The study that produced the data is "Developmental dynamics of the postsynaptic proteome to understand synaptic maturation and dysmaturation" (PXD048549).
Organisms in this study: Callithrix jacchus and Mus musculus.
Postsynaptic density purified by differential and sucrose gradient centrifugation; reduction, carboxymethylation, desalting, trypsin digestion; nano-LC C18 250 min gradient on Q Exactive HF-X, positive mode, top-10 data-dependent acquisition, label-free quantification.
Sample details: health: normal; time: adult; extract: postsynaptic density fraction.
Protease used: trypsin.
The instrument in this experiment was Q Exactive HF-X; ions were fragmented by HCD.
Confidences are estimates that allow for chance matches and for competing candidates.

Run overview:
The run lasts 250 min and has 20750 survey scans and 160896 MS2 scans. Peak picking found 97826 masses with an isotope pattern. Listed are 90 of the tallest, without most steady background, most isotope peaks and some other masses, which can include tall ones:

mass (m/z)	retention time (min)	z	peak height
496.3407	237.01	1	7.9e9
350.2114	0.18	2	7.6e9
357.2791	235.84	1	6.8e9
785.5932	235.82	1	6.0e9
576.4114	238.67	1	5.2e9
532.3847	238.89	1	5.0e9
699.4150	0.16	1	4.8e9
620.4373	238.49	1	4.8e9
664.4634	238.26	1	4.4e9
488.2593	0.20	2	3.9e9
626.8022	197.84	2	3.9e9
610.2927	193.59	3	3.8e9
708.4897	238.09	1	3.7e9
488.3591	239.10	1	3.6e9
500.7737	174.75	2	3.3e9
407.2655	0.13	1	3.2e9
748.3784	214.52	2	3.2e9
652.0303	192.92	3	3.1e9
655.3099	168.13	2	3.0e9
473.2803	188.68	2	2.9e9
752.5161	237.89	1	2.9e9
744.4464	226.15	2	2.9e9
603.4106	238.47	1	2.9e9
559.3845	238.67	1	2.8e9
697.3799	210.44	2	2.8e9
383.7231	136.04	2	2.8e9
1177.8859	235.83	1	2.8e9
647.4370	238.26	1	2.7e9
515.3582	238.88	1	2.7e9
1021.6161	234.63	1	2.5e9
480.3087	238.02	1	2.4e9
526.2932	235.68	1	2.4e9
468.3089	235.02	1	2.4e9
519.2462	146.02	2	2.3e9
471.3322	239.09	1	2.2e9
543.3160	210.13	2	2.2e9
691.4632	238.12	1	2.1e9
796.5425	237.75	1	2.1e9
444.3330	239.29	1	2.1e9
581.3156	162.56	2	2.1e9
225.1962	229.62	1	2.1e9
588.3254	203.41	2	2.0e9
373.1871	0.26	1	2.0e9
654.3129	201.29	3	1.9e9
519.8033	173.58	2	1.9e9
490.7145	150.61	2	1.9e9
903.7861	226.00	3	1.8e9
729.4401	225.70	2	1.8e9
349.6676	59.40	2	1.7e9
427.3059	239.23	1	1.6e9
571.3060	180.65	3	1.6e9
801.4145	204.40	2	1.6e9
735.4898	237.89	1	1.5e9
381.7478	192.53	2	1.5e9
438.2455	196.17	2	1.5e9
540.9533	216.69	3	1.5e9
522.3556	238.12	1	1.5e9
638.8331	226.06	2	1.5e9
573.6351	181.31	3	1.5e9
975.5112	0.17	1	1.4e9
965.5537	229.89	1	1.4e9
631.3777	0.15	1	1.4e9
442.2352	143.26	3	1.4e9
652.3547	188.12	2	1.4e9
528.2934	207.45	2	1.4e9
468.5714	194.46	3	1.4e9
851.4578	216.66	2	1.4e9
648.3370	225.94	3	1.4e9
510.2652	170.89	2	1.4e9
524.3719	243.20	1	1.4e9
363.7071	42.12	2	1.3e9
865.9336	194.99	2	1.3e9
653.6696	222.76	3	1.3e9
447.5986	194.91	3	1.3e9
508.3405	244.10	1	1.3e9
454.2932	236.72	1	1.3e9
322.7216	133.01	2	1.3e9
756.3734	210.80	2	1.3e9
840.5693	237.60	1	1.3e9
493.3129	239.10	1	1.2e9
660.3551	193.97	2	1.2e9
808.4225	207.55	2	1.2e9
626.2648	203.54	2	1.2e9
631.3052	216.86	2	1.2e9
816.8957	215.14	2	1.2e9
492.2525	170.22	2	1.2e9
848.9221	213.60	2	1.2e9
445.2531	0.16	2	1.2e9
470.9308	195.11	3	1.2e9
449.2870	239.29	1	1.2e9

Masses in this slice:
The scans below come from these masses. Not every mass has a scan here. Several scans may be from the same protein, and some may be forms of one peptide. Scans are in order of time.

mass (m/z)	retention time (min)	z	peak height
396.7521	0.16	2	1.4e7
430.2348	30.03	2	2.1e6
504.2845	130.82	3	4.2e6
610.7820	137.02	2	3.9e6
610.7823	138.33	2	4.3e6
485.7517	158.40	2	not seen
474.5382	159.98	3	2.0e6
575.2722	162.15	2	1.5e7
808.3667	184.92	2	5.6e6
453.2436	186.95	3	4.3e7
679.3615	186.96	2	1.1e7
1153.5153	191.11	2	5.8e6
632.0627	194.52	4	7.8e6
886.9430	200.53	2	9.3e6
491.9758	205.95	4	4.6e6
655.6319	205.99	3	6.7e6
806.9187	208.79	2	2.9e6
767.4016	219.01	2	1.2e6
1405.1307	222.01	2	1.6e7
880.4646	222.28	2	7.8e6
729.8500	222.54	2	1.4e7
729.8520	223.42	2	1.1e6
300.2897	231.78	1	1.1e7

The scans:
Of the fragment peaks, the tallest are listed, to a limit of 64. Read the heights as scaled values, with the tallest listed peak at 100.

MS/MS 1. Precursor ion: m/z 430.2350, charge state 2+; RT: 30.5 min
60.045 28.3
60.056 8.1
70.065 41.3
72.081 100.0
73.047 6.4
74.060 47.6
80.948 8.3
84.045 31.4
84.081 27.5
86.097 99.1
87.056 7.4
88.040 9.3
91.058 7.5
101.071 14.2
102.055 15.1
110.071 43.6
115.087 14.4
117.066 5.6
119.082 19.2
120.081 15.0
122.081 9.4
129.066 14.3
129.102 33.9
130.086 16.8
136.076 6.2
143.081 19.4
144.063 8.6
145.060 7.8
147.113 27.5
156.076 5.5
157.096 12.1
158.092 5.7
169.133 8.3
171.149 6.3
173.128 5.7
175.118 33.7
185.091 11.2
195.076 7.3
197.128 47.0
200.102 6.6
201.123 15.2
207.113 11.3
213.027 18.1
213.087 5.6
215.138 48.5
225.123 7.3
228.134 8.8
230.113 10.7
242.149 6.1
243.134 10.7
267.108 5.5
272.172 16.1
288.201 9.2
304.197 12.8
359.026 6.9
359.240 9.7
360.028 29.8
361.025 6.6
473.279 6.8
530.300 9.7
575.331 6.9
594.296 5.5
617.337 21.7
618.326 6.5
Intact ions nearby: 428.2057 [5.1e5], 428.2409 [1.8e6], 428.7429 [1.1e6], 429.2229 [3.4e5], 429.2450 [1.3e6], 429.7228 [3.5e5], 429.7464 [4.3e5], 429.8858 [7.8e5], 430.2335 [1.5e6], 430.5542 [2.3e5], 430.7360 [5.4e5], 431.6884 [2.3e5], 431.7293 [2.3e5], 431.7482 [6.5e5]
Best candidate: EISGNALR
Confidence in the match: very strong, 99%
Protein: Glutamate receptor (GRIN1, F7H7I6)
Fragment matches: S immonium = 60.05, E-H2O immonium = 84.05, L/I immonium = 86.10, N immonium = 87.06, a1 = 102.06, y1-NH3 = 158.09, y1 = 175.12, a2 = 215.14, b2-H2O = 225.12, b2 = 243.13, y2 = 288.20, y3 = 359.24, y4 = 473.28, y5 = 530.30, y6 = 617.34

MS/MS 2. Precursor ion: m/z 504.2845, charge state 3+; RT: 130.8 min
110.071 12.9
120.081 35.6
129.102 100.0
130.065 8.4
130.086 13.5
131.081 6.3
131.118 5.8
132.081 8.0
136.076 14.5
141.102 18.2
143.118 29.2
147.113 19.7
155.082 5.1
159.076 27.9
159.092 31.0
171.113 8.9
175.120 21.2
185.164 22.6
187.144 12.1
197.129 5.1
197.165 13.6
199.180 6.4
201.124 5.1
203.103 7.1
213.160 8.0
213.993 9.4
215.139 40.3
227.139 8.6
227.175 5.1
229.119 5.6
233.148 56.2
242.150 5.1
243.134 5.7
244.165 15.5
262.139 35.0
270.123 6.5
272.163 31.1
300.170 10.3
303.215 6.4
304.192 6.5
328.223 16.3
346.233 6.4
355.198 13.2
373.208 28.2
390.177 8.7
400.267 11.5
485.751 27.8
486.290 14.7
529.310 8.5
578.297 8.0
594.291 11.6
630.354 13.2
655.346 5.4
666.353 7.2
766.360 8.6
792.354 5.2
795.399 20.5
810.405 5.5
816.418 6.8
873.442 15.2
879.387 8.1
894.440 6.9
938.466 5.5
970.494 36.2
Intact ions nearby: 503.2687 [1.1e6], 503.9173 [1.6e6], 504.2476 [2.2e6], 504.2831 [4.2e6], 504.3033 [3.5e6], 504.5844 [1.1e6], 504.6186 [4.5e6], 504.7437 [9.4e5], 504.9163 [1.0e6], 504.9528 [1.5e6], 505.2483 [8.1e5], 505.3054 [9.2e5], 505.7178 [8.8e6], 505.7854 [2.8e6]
Best candidate: KIIWPGGETEKPR
Confidence in the match: very strong, 99%
Protein: Glutamate receptor (GRIN1, F7H7I6)
Fragment matches: W immonium = 159.09, y1 = 175.12, y3 = 400.27, y9^2 = 485.75, y4 = 529.31, y5 = 630.35, y7 = 816.42, y8 = 873.44, y9 = 970.49

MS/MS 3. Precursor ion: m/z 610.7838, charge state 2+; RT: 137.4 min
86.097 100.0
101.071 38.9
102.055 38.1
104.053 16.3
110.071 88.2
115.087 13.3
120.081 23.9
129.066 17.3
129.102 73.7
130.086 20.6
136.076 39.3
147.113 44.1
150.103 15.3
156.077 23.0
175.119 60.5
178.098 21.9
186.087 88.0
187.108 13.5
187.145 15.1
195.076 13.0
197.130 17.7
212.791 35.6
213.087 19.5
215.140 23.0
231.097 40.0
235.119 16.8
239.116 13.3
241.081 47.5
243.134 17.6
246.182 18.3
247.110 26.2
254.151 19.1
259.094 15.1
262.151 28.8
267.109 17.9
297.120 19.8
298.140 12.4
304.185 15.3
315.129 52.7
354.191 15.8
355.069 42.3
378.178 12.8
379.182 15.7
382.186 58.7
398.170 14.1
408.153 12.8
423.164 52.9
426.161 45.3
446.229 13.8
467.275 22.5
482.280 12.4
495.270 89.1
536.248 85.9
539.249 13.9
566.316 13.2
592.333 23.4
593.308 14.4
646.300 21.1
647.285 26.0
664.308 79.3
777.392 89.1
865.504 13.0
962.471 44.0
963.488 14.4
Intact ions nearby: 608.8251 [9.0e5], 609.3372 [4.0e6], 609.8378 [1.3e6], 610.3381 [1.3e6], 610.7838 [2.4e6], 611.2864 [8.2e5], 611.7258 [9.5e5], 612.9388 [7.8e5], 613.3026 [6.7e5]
Best candidate: EEGQLQLC(+58.01)SR
Confidence in the match: very strong, 99%
Protein: Glutamate receptor (GRIN1, F7H7I6)
Fragment matches: L/I immonium = 86.10, Q immonium = 101.07, a1 = 102.06, y1 = 175.12, a2 = 231.10, b2-H2O = 241.08, b2 = 259.09, y2 = 262.15, int. EGQ-H2O = 297.12, int. EGQ = 315.13, y3 = 423.16, b4-H2O = 426.16, y4 = 536.25, b5-H2O = 539.25, y5-H2O = 646.30, y5-NH3 = 647.29, y5 = 664.31, y6 = 777.39, y8 = 962.47

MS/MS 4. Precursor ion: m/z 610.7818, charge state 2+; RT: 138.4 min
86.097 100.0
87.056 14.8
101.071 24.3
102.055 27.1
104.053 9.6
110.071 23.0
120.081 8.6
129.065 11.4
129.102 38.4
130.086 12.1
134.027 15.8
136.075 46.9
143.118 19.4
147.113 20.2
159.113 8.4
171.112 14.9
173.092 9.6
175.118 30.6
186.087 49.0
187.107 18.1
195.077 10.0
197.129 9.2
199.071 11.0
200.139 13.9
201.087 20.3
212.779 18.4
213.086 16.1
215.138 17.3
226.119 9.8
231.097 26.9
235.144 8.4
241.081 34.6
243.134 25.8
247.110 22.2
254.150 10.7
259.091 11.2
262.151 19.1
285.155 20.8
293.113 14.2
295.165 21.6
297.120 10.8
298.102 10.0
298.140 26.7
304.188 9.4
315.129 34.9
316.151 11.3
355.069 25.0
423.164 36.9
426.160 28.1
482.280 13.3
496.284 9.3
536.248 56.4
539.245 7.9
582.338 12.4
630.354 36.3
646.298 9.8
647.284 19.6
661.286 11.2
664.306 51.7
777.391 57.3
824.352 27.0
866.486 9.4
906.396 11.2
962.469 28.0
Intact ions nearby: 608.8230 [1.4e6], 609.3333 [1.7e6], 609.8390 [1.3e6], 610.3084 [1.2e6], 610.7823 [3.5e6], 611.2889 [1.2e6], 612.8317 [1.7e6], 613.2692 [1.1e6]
The same precursor as scan 3. Recurring here: that scan's b2, y1, y2, y3, y4, y5, y6 and y8.
Best candidate: EEGQLQLC(+58.01)SR
Confidence in the match: very strong, 99%
Protein: Glutamate receptor (GRIN1, F7H7I6)
Fragment matches: L/I immonium = 86.10, Q immonium = 101.07, a1 = 102.06, y1 = 175.12, a2 = 231.10, b2-H2O = 241.08, b2 = 259.09, y2 = 262.15, int. EGQ-H2O = 297.12, b3-H2O = 298.10, int. EGQ = 315.13, y3 = 423.16, b4-H2O = 426.16, y4 = 536.25, b5-H2O = 539.25, y5-H2O = 646.30, y5-NH3 = 647.28, y5 = 664.31, y6 = 777.39, y8 = 962.47

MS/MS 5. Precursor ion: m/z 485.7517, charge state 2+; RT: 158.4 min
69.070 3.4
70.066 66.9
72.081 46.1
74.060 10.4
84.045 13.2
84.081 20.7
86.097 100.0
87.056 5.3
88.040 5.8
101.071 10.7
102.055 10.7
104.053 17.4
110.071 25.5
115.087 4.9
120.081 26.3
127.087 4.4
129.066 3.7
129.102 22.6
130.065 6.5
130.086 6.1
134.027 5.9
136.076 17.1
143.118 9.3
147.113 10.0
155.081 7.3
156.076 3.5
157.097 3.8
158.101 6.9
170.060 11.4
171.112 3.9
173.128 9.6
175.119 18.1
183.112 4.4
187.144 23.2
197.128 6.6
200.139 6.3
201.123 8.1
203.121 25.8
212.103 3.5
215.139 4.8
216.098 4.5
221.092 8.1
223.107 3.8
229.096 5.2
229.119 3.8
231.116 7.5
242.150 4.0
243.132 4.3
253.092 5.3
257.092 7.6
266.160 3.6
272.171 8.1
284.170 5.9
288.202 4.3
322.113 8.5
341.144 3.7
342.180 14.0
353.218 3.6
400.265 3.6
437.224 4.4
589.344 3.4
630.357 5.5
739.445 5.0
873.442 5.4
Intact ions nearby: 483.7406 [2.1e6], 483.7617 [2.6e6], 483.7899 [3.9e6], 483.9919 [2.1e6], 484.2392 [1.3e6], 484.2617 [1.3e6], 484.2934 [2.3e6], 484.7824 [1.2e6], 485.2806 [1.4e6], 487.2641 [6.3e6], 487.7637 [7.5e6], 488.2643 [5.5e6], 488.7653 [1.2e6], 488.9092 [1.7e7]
Compared with scan 2, this peptide measures about 540.34 Da lighter. The peaks in common include scan 2's y1, y3, y5 and y8.
Best candidate: PGGETEKPR
Confidence in the match: strong, 90%
Protein: Glutamate receptor (GRIN1, F7H7I6)
Fragment matches: P immonium = 70.07, T immonium = 74.06, E-H2O immonium = 84.05, K-NH3 immonium = 84.08, E immonium = 102.06, a2 = 127.09, b2 = 155.08, y1 = 175.12, b3 = 212.10, y2 = 272.17, b4 = 341.14, y3 = 400.27, y8^2 = 437.22, y5 = 630.36, y8 = 873.44

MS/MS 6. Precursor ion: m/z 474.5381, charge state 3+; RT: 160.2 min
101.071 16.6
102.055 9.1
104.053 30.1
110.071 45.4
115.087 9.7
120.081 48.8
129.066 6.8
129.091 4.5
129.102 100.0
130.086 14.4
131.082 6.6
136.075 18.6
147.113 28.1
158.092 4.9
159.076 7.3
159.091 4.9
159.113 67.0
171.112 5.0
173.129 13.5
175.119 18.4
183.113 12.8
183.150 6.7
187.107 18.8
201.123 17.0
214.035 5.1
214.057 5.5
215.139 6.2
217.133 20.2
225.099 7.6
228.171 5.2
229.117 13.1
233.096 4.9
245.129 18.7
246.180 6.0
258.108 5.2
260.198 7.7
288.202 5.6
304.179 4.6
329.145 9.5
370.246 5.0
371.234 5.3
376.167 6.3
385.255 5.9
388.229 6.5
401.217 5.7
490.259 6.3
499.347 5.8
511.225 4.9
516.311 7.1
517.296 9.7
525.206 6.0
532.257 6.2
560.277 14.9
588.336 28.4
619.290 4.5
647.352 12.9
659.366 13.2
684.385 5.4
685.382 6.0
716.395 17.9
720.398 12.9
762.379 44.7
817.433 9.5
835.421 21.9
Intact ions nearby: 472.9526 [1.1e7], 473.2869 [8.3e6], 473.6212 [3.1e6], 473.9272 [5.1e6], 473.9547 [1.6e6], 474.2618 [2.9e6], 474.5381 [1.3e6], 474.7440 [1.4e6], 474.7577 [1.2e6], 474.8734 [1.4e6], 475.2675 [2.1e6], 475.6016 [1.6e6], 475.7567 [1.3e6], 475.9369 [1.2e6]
Best candidate: SHENGFMEDLDK
Confidence in the match: strong, 90%
Protein: Glutamate receptor (GRIN1, F7H7I6)
Fragment matches: E immonium = 102.06, M immonium = 104.05, H immonium = 110.07, F immonium = 120.08, y1-H2O = 129.10, y1-NH3 = 130.09, y1 = 147.11, b2 = 225.10, y4 = 490.26, b5 = 525.21, y5 = 619.29

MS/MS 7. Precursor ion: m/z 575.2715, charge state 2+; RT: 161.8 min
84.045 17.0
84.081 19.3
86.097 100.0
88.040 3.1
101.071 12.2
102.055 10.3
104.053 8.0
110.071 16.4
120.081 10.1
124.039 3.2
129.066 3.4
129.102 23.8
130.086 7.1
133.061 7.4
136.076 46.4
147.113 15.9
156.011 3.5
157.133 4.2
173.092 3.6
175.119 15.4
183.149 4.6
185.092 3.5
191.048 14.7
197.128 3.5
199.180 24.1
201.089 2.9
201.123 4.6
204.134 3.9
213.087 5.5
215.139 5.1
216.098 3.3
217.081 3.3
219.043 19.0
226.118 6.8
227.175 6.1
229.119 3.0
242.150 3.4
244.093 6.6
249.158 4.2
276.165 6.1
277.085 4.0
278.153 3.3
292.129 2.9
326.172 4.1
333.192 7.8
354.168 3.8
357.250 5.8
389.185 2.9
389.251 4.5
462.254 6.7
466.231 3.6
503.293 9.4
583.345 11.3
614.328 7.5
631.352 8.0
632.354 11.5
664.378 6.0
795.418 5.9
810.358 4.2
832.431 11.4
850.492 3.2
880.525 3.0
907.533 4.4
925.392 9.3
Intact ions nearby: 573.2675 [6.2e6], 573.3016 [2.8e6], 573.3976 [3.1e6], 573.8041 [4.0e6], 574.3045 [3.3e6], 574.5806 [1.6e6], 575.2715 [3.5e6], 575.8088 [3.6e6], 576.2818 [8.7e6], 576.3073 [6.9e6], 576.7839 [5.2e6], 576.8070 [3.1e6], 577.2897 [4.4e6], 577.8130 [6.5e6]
Best candidate: GC(+58.01)VGNTNIWK
Confidence in the match: strong, 90%
Protein: Glutamate receptor (GRIN1, F7H7I6)
Fragment matches: K-NH3 immonium = 84.08, L/I immonium = 86.10, y1-H2O = 129.10, y1-NH3 = 130.09, y1 = 147.11, a2 = 191.05, b2 = 219.04, y2 = 333.19, y7 = 832.43

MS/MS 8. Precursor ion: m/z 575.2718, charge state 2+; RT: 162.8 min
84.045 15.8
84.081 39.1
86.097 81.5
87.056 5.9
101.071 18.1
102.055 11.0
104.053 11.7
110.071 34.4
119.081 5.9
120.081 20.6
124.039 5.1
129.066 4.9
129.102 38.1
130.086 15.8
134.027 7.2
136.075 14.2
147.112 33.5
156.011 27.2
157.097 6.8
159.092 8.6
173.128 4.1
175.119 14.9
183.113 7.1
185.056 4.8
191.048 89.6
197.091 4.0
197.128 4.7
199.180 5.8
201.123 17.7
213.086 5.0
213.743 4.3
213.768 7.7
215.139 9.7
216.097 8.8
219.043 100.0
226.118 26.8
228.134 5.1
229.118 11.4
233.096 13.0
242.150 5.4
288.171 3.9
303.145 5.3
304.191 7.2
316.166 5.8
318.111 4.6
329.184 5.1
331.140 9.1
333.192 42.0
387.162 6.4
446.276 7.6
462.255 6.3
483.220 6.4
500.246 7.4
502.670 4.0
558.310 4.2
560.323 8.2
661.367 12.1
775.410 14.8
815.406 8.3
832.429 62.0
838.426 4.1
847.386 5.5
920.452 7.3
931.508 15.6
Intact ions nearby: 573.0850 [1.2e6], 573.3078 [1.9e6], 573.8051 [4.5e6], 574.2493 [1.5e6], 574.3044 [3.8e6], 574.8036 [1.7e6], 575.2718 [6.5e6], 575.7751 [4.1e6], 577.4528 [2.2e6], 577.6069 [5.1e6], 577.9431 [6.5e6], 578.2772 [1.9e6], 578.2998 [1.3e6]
The same precursor as scan 7. The peaks in common include that scan's b2, y1, y2 and y7.
Best candidate: GC(+58.01)VGNTNIWK
Confidence in the match: very strong, 99%
Protein: Glutamate receptor (GRIN1, F7H7I6)
Fragment matches: K-NH3 immonium = 84.08, L/I immonium = 86.10, N immonium = 87.06, y1-H2O = 129.10, y1-NH3 = 130.09, y1 = 147.11, int. VG = 157.10, W immonium = 159.09, a2 = 191.05, int. NT = 216.10, b2 = 219.04, int. NI = 228.13, y2-NH3 = 316.17, b3 = 318.11, int. TNI = 329.18, y2 = 333.19, int. GNTN = 387.16, y3 = 446.28, y4 = 560.32, y5 = 661.37, y6 = 775.41, y7-NH3 = 815.41, y7 = 832.43

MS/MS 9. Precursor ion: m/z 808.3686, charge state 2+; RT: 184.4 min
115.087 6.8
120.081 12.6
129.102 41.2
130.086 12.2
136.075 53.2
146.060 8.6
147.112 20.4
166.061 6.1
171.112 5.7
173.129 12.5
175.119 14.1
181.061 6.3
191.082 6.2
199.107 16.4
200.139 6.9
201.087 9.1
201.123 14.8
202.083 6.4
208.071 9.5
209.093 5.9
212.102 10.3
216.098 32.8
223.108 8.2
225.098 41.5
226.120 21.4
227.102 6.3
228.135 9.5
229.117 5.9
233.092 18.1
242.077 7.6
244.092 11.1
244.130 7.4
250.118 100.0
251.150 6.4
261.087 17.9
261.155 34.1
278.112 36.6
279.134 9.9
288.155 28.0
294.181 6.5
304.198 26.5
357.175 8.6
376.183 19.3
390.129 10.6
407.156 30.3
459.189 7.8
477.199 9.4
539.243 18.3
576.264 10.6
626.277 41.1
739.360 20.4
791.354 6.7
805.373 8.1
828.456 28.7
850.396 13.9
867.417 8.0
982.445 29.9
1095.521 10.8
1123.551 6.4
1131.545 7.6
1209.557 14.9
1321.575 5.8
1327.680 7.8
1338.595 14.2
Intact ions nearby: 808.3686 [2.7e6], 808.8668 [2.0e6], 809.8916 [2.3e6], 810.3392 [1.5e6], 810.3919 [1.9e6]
Best candidate: NYENLDQLSYDNK
Confidence in the match: very strong, 99%
Protein: Glutamate receptor (GRIN1, F7H7I6)
Fragment matches: y1-H2O = 129.10, y1-NH3 = 130.09, Y immonium = 136.08, y1 = 147.11, int. LS-CO = 173.13, int. NL-CO = 200.14, int. LS = 201.12, int. EN-CO = 216.10, int. NL = 228.14, int. LD = 229.12, int. EN = 244.09, y2-NH3 = 244.13, a2 = 250.12, b2-NH3 = 261.09, y2 = 261.16, b2 = 278.11, int. ENL = 357.18, y3 = 376.18, b3-NH3 = 390.13, b3 = 407.16, y4 = 539.24, y5 = 626.28, y6 = 739.36, y7-NH3 = 850.40, y7 = 867.42, y8 = 982.45, y9 = 1095.52, y10 = 1209.56, y11-NH3 = 1321.58

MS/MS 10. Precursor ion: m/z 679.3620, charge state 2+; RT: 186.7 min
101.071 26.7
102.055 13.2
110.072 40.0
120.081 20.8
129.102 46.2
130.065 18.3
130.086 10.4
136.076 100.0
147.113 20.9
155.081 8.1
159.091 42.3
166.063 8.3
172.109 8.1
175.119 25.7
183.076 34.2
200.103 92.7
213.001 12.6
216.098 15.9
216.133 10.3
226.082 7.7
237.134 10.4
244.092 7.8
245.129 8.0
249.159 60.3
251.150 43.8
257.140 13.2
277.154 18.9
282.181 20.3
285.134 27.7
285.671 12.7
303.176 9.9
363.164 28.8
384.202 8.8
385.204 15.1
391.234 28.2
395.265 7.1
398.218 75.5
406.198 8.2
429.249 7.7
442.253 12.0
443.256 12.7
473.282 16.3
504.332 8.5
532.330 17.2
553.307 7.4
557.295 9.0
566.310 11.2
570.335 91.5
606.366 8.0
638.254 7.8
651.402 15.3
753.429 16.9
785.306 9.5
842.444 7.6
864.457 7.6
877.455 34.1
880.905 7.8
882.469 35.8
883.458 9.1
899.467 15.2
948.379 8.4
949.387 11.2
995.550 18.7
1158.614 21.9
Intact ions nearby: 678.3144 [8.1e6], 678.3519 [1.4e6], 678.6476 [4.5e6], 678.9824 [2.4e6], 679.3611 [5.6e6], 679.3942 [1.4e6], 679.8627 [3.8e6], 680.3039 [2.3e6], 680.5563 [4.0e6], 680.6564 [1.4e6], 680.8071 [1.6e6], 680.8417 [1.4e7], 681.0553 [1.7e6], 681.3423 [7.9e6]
Best candidate: AQYIEFSKPFK
Confidence in the match: very strong, 99%
Protein: Glutamate receptor (GRIN1, F7H7I6)
Fragment matches: Q immonium = 101.07, E immonium = 102.06, F immonium = 120.08, y1-H2O = 129.10, y1-NH3 = 130.09, Y immonium = 136.08, y1 = 147.11, a2 = 172.11, b2-NH3 = 183.08, b2 = 200.10, y2-NH3 = 277.15, b3 = 363.16, y3 = 391.23, int. YIE = 406.20, y5 = 606.37, y6 = 753.43, y7-H2O = 864.46, y7 = 882.47, y8 = 995.55, y9 = 1158.61
Another precursor seems to contribute: NEEQHFYWGGSQPGIQR, charge 3, m/z 678.31; its peaks: y1 = 175.12, b2 = 244.09, y2 = 303.18, y4 = 473.28, y5 = 570.34, b5 = 638.25, y8 = 842.44, y9 = 899.47, b7 = 948.38

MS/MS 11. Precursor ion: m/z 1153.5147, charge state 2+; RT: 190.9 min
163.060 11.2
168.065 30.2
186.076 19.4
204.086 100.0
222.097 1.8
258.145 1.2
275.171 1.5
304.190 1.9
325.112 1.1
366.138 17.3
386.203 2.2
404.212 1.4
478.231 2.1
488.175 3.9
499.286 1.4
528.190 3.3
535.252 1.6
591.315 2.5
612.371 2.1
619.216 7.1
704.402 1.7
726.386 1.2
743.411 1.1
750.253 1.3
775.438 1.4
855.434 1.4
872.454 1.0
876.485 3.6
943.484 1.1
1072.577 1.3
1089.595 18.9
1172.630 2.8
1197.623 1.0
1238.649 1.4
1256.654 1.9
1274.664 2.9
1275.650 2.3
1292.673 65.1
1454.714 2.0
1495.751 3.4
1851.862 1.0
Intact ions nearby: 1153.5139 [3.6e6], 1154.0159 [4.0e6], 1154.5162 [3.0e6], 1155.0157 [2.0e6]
Best candidate: N(+1216.42)VTALLMEAK
Confidence in the match: strong, 90%
Protein: Glutamate receptor (GRIN1, F7H7I6)
Fragment matches: HexNAc-2H2O oxonium = 168.07, HexNAc-H2O oxonium = 186.08, HexNAc oxonium = 204.09, HexHexNAc oxonium = 366.14, b4 = 386.20, y4 = 478.23, b5 = 499.29, Hex2HexNAc oxonium = 528.19, y5 = 591.32, b6 = 612.37, y6 = 704.40, b7-NH3 = 726.39, b7 = 743.41, y7 = 775.44, b8-NH3 = 855.43, b8 = 872.45, y8 = 876.49, b9 = 943.48, Y0 = 1089.60, Y1 = 1292.67, Y2 = 1495.75

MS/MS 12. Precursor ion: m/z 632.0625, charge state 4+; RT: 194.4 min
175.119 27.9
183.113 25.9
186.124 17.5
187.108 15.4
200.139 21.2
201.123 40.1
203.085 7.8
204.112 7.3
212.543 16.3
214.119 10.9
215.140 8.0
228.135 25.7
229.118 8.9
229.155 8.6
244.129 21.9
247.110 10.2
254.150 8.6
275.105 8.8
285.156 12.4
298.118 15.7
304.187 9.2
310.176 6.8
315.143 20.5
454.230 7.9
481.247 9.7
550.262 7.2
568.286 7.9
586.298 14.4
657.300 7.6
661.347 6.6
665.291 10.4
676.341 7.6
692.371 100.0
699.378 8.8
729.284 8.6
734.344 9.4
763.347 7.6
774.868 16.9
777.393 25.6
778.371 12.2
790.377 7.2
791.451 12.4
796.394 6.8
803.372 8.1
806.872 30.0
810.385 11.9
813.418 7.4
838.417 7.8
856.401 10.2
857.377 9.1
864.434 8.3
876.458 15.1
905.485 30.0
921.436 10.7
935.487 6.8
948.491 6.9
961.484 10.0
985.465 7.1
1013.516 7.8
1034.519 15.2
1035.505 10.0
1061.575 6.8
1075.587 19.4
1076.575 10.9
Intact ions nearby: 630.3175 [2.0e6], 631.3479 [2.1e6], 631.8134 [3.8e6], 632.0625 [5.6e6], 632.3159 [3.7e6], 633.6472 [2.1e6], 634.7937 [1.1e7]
Best candidate: WQVTAINVGNINNDKKDEM(+15.99)YR picked at isotope +1
Confidence in the match: very strong, 99%
Protein: Glutamate receptor (GRIA2, A0A8I3W483)
Fragment matches: y1 = 175.12, int. GNI = 285.16, b2-NH3 = 298.12, b2 = 315.14, y4-CH4SO = 550.26, b5-H2O = 568.29, b5 = 586.30, b6 = 699.38, y5 = 729.28, y13-CH4SO^2 = 774.87, y12^2 = 778.37, b7-NH3 = 796.39, y13^2 = 806.87, b7 = 813.42, y14^2 = 856.40, y6 = 857.38, y7 = 985.47

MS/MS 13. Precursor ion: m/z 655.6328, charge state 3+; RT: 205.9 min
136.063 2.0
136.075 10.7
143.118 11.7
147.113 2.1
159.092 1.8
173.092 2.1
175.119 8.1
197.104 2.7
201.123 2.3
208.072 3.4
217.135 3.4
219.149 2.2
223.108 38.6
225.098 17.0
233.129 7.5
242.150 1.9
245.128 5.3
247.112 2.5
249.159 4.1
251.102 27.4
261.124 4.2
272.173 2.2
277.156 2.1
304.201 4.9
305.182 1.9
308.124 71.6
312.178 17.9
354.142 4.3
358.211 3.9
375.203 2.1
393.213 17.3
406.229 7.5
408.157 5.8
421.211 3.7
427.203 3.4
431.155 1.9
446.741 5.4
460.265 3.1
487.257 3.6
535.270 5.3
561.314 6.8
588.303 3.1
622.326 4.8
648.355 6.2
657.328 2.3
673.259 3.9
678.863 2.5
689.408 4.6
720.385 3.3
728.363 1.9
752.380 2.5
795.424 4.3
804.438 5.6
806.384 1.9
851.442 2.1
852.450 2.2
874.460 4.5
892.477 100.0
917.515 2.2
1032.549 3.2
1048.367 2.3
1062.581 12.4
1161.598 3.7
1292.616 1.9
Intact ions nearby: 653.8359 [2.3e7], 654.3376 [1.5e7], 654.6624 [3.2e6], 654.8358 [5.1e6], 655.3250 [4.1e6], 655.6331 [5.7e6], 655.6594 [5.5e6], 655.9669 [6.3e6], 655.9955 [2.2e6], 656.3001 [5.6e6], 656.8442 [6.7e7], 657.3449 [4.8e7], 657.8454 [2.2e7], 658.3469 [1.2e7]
Best candidate: SHEN(+0.98)GFMEDLDKTWVR
Confidence in the match: strong, 85%
Other candidates: something else (very weak, 15%)
Protein: Glutamate receptor (GRIN1, F7H7I6)
Fragment matches: W immonium = 159.09, y1 = 175.12, a2 = 197.10, b2 = 225.10, b3 = 354.14, y3 = 460.27, y4 = 561.31, b6 = 673.26, y5 = 689.41, y6 = 804.44, y13^2 = 806.38, y7 = 917.52, y8 = 1032.55, b9 = 1048.37, y9 = 1161.60, y10 = 1292.62

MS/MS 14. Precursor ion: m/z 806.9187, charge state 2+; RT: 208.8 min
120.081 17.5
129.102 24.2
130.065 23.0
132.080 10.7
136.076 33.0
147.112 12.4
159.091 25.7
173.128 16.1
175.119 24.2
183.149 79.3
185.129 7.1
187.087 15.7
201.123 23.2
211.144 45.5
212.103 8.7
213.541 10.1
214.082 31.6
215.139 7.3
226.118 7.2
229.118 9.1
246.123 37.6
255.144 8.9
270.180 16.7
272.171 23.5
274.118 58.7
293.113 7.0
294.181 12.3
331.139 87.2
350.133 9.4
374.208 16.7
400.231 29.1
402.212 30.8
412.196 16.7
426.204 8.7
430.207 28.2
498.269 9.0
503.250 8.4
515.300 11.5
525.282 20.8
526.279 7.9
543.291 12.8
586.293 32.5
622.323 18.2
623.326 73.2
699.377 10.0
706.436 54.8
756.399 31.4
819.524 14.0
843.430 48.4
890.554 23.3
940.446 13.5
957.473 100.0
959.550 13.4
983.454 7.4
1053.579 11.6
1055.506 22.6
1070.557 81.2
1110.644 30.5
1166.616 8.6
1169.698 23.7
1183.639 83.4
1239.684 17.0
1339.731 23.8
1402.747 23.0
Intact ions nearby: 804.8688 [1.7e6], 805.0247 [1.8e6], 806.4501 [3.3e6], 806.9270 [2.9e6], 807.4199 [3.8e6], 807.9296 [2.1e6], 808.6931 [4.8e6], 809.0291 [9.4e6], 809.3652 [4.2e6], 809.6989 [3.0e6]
Best candidate: SWGVLLNSGIGEGAPR
Confidence in the match: strong, 90%
Protein: Glutamate receptor (GRIN1, F7H7I6)
Fragment matches: W immonium = 159.09, y1 = 175.12, int. GAP = 226.12, a2 = 246.12, y2-NH3 = 255.14, int. GVL = 270.18, y2 = 272.17, b2 = 274.12, b3 = 331.14, y4 = 400.23, a4 = 402.21, b4-H2O = 412.20, b4 = 430.21, a5 = 515.30, b5-H2O = 525.28, b5 = 543.29, y6 = 586.29, y7 = 699.38, y8 = 756.40, y9 = 843.43, y10-NH3 = 940.45, y10 = 957.47, y11 = 1070.56, y12-NH3 = 1166.62, y12 = 1183.64, y14 = 1339.73

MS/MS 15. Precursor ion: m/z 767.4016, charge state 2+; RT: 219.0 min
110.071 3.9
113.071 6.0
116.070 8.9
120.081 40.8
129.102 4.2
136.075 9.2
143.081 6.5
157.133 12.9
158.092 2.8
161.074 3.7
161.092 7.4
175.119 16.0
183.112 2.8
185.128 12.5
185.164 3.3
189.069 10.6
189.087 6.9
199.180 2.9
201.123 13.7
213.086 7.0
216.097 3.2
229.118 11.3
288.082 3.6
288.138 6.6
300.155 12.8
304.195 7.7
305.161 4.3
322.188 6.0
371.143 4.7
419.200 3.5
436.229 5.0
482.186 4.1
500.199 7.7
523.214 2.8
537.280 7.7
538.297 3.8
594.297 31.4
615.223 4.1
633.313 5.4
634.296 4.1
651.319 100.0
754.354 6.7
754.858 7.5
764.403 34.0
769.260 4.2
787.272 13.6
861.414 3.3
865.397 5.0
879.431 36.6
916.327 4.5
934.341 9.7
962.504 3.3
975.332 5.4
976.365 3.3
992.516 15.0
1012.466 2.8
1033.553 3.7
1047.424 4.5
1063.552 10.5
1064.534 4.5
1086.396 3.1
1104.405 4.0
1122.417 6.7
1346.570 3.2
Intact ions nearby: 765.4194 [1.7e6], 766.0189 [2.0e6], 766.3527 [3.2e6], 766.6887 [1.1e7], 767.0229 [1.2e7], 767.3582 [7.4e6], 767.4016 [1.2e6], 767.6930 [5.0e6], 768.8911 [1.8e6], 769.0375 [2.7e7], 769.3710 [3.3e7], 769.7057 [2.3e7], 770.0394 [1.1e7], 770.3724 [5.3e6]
Best candidate: QMQLAFAAVNVWR
Confidence in the match: weak, 60%
Other candidates: RTPAEIREEFER picked at isotope +1 (very weak, 5%); something else (very weak, 35%)
The fragments do not clearly separate these candidates.
Protein: Glutamate receptor (GRIN1, F7H7I6), if the peptide is right
Fragment matches (top candidate): F immonium = 120.08, y1-NH3 = 158.09, y1 = 175.12, b3-NH3 = 371.14, b8 = 861.41, y8 = 962.50, y9 = 1033.55

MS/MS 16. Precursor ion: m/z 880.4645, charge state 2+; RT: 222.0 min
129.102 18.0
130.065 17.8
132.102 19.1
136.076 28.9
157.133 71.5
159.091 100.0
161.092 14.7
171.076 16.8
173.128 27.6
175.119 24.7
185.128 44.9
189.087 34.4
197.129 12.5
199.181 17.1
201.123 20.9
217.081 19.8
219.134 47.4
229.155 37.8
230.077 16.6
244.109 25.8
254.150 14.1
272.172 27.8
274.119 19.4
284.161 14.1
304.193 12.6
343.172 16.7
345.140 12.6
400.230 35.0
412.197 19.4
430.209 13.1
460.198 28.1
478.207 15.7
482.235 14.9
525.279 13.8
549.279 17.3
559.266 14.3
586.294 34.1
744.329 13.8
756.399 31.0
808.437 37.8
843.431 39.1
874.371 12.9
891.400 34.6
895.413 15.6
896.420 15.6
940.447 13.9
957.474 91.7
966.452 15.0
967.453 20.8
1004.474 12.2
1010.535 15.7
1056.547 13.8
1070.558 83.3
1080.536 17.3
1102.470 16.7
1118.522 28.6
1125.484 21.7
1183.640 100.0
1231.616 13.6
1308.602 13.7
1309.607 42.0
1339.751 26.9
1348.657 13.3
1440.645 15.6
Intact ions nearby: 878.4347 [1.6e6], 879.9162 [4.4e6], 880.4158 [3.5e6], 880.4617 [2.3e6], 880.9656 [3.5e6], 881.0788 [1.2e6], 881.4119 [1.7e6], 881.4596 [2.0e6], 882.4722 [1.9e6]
Compared with scan 14, the neutral mass is about 147.09 Da heavier. Shared peaks include scan 14's y2, y4, y6, y8, y9, y10, y11 and y12.
Best candidate: FSWGVLLNSGIGEGAPR
Confidence in the match: very strong, 99%
Protein: Glutamate receptor (GRIN1, F7H7I6)
Fragment matches: W immonium = 159.09, y1 = 175.12, y2 = 272.17, y4 = 400.23, int. SWGV = 430.21, b4-H2O = 460.20, b4 = 478.21, b5-H2O = 559.27, y6 = 586.29, y8 = 756.40, y9 = 843.43, y10-NH3 = 940.45, y10 = 957.47, y11 = 1070.56, y12 = 1183.64

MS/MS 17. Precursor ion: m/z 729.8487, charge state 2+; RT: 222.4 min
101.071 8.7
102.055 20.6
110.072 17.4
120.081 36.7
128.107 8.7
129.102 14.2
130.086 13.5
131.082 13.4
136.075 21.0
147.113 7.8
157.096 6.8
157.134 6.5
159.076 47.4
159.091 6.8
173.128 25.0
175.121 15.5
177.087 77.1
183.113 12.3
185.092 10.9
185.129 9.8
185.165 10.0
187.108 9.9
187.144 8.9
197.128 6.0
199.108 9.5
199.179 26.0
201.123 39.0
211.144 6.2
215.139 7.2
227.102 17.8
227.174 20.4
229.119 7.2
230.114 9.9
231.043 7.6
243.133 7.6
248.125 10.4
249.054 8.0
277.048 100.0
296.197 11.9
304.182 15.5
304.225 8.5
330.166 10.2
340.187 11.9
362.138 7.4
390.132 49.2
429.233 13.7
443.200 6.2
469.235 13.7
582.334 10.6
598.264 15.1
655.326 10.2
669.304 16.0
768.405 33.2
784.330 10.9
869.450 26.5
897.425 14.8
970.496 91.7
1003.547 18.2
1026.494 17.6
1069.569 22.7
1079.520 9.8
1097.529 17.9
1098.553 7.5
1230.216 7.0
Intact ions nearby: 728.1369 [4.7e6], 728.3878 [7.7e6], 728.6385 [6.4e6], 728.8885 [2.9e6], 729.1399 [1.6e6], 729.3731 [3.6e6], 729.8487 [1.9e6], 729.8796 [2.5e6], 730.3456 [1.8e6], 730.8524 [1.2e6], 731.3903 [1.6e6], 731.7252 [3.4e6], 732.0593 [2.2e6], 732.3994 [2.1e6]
Best candidate: C(+58.01)DLVTTGELFFR
Confidence in the match: very strong, 99%
Protein: Glutamate receptor (GRIN1, F7H7I6)
Fragment matches: E immonium = 102.06, F immonium = 120.08, y1 = 175.12, a2 = 249.05, b2 = 277.05, a3 = 362.14, b3 = 390.13, int. DLVT = 429.23, y4 = 582.33, y6 = 768.41, y7 = 869.45, y8 = 970.50, y9 = 1069.57

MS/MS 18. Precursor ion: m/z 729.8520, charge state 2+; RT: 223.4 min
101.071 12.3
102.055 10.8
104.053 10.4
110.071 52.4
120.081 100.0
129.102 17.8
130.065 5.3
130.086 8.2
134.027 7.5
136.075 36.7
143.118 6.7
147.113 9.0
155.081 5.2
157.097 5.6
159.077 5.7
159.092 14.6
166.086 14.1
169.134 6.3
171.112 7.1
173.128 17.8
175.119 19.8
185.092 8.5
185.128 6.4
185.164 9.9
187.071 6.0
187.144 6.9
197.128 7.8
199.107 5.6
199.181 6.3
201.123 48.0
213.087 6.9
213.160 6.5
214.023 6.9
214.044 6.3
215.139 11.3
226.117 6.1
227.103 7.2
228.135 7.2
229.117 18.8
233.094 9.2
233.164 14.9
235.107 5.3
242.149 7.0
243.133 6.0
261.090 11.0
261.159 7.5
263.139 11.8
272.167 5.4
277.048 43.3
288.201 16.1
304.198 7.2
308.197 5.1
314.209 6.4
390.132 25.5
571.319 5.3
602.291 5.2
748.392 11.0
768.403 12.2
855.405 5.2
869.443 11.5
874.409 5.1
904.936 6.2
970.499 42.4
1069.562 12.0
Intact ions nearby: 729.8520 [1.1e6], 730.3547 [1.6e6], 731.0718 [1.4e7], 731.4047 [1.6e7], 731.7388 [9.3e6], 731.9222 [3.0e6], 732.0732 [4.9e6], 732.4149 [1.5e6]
The same precursor as scan 17. Recurring here: that scan's b2, b3, y1, y6, y7, y8 and y9.
Best candidate: C(+58.01)DLVTTGELFFR
Confidence in the match: very strong, 99%
Protein: Glutamate receptor (GRIN1, F7H7I6)
Fragment matches: E immonium = 102.06, F immonium = 120.08, a1 = 134.03, y1 = 175.12, b2 = 277.05, int. LVT = 314.21, b3 = 390.13, y6 = 768.40, y7 = 869.44, y8 = 970.50, y9 = 1069.56

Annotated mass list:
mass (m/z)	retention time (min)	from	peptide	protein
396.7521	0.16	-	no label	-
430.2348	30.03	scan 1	EISGNALR	GRIN1
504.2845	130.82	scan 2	KIIWPGGETEKPR	GRIN1
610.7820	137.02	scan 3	EEGQLQLC(+58.01)SR	GRIN1
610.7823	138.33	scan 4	EEGQLQLC(+58.01)SR	GRIN1
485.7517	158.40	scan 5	PGGETEKPR	GRIN1
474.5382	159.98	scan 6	SHENGFMEDLDK	GRIN1
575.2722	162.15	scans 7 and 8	GC(+58.01)VGNTNIWK	GRIN1
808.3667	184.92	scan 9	NYENLDQLSYDNK	GRIN1
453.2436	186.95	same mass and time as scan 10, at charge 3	AQYIEFSKPFK	GRIN1
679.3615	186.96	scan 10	AQYIEFSKPFK	GRIN1
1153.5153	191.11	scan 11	N(+1216.42)VTALLMEAK	GRIN1
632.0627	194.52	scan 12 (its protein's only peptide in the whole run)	WQVTAINVGNINNDKKDEM(+15.99)YR picked at isotope +1	GRIA2 (rests on one peptide)
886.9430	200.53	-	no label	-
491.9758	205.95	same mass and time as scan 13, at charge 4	SHEN(+0.98)GFMEDLDKTWVR	GRIN1
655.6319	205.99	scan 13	SHEN(+0.98)GFMEDLDKTWVR	GRIN1
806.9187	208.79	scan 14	SWGVLLNSGIGEGAPR	GRIN1
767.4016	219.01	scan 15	QMQLAFAAVNVWR (uncertain)	GRIN1, if the peptide is right
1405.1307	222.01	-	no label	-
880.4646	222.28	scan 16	FSWGVLLNSGIGEGAPR	GRIN1
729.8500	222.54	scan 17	C(+58.01)DLVTTGELFFR	GRIN1
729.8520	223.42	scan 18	C(+58.01)DLVTTGELFFR	GRIN1
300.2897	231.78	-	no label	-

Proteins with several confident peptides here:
- Scans 1, 2, 3, 4, 5, 6, 7, 8, 9, 10, 11, 13, 14, 16, 17 and 18: 13 peptides of Glutamate receptor (GRIN1, F7H7I6). These scans cover residues 195-207, 224-233, 274-281, 328-337, 399-411, 545-555, 630-646, 765-776, 800-815 and 946-955 of its 959 residues. Scan 15 may belong here too.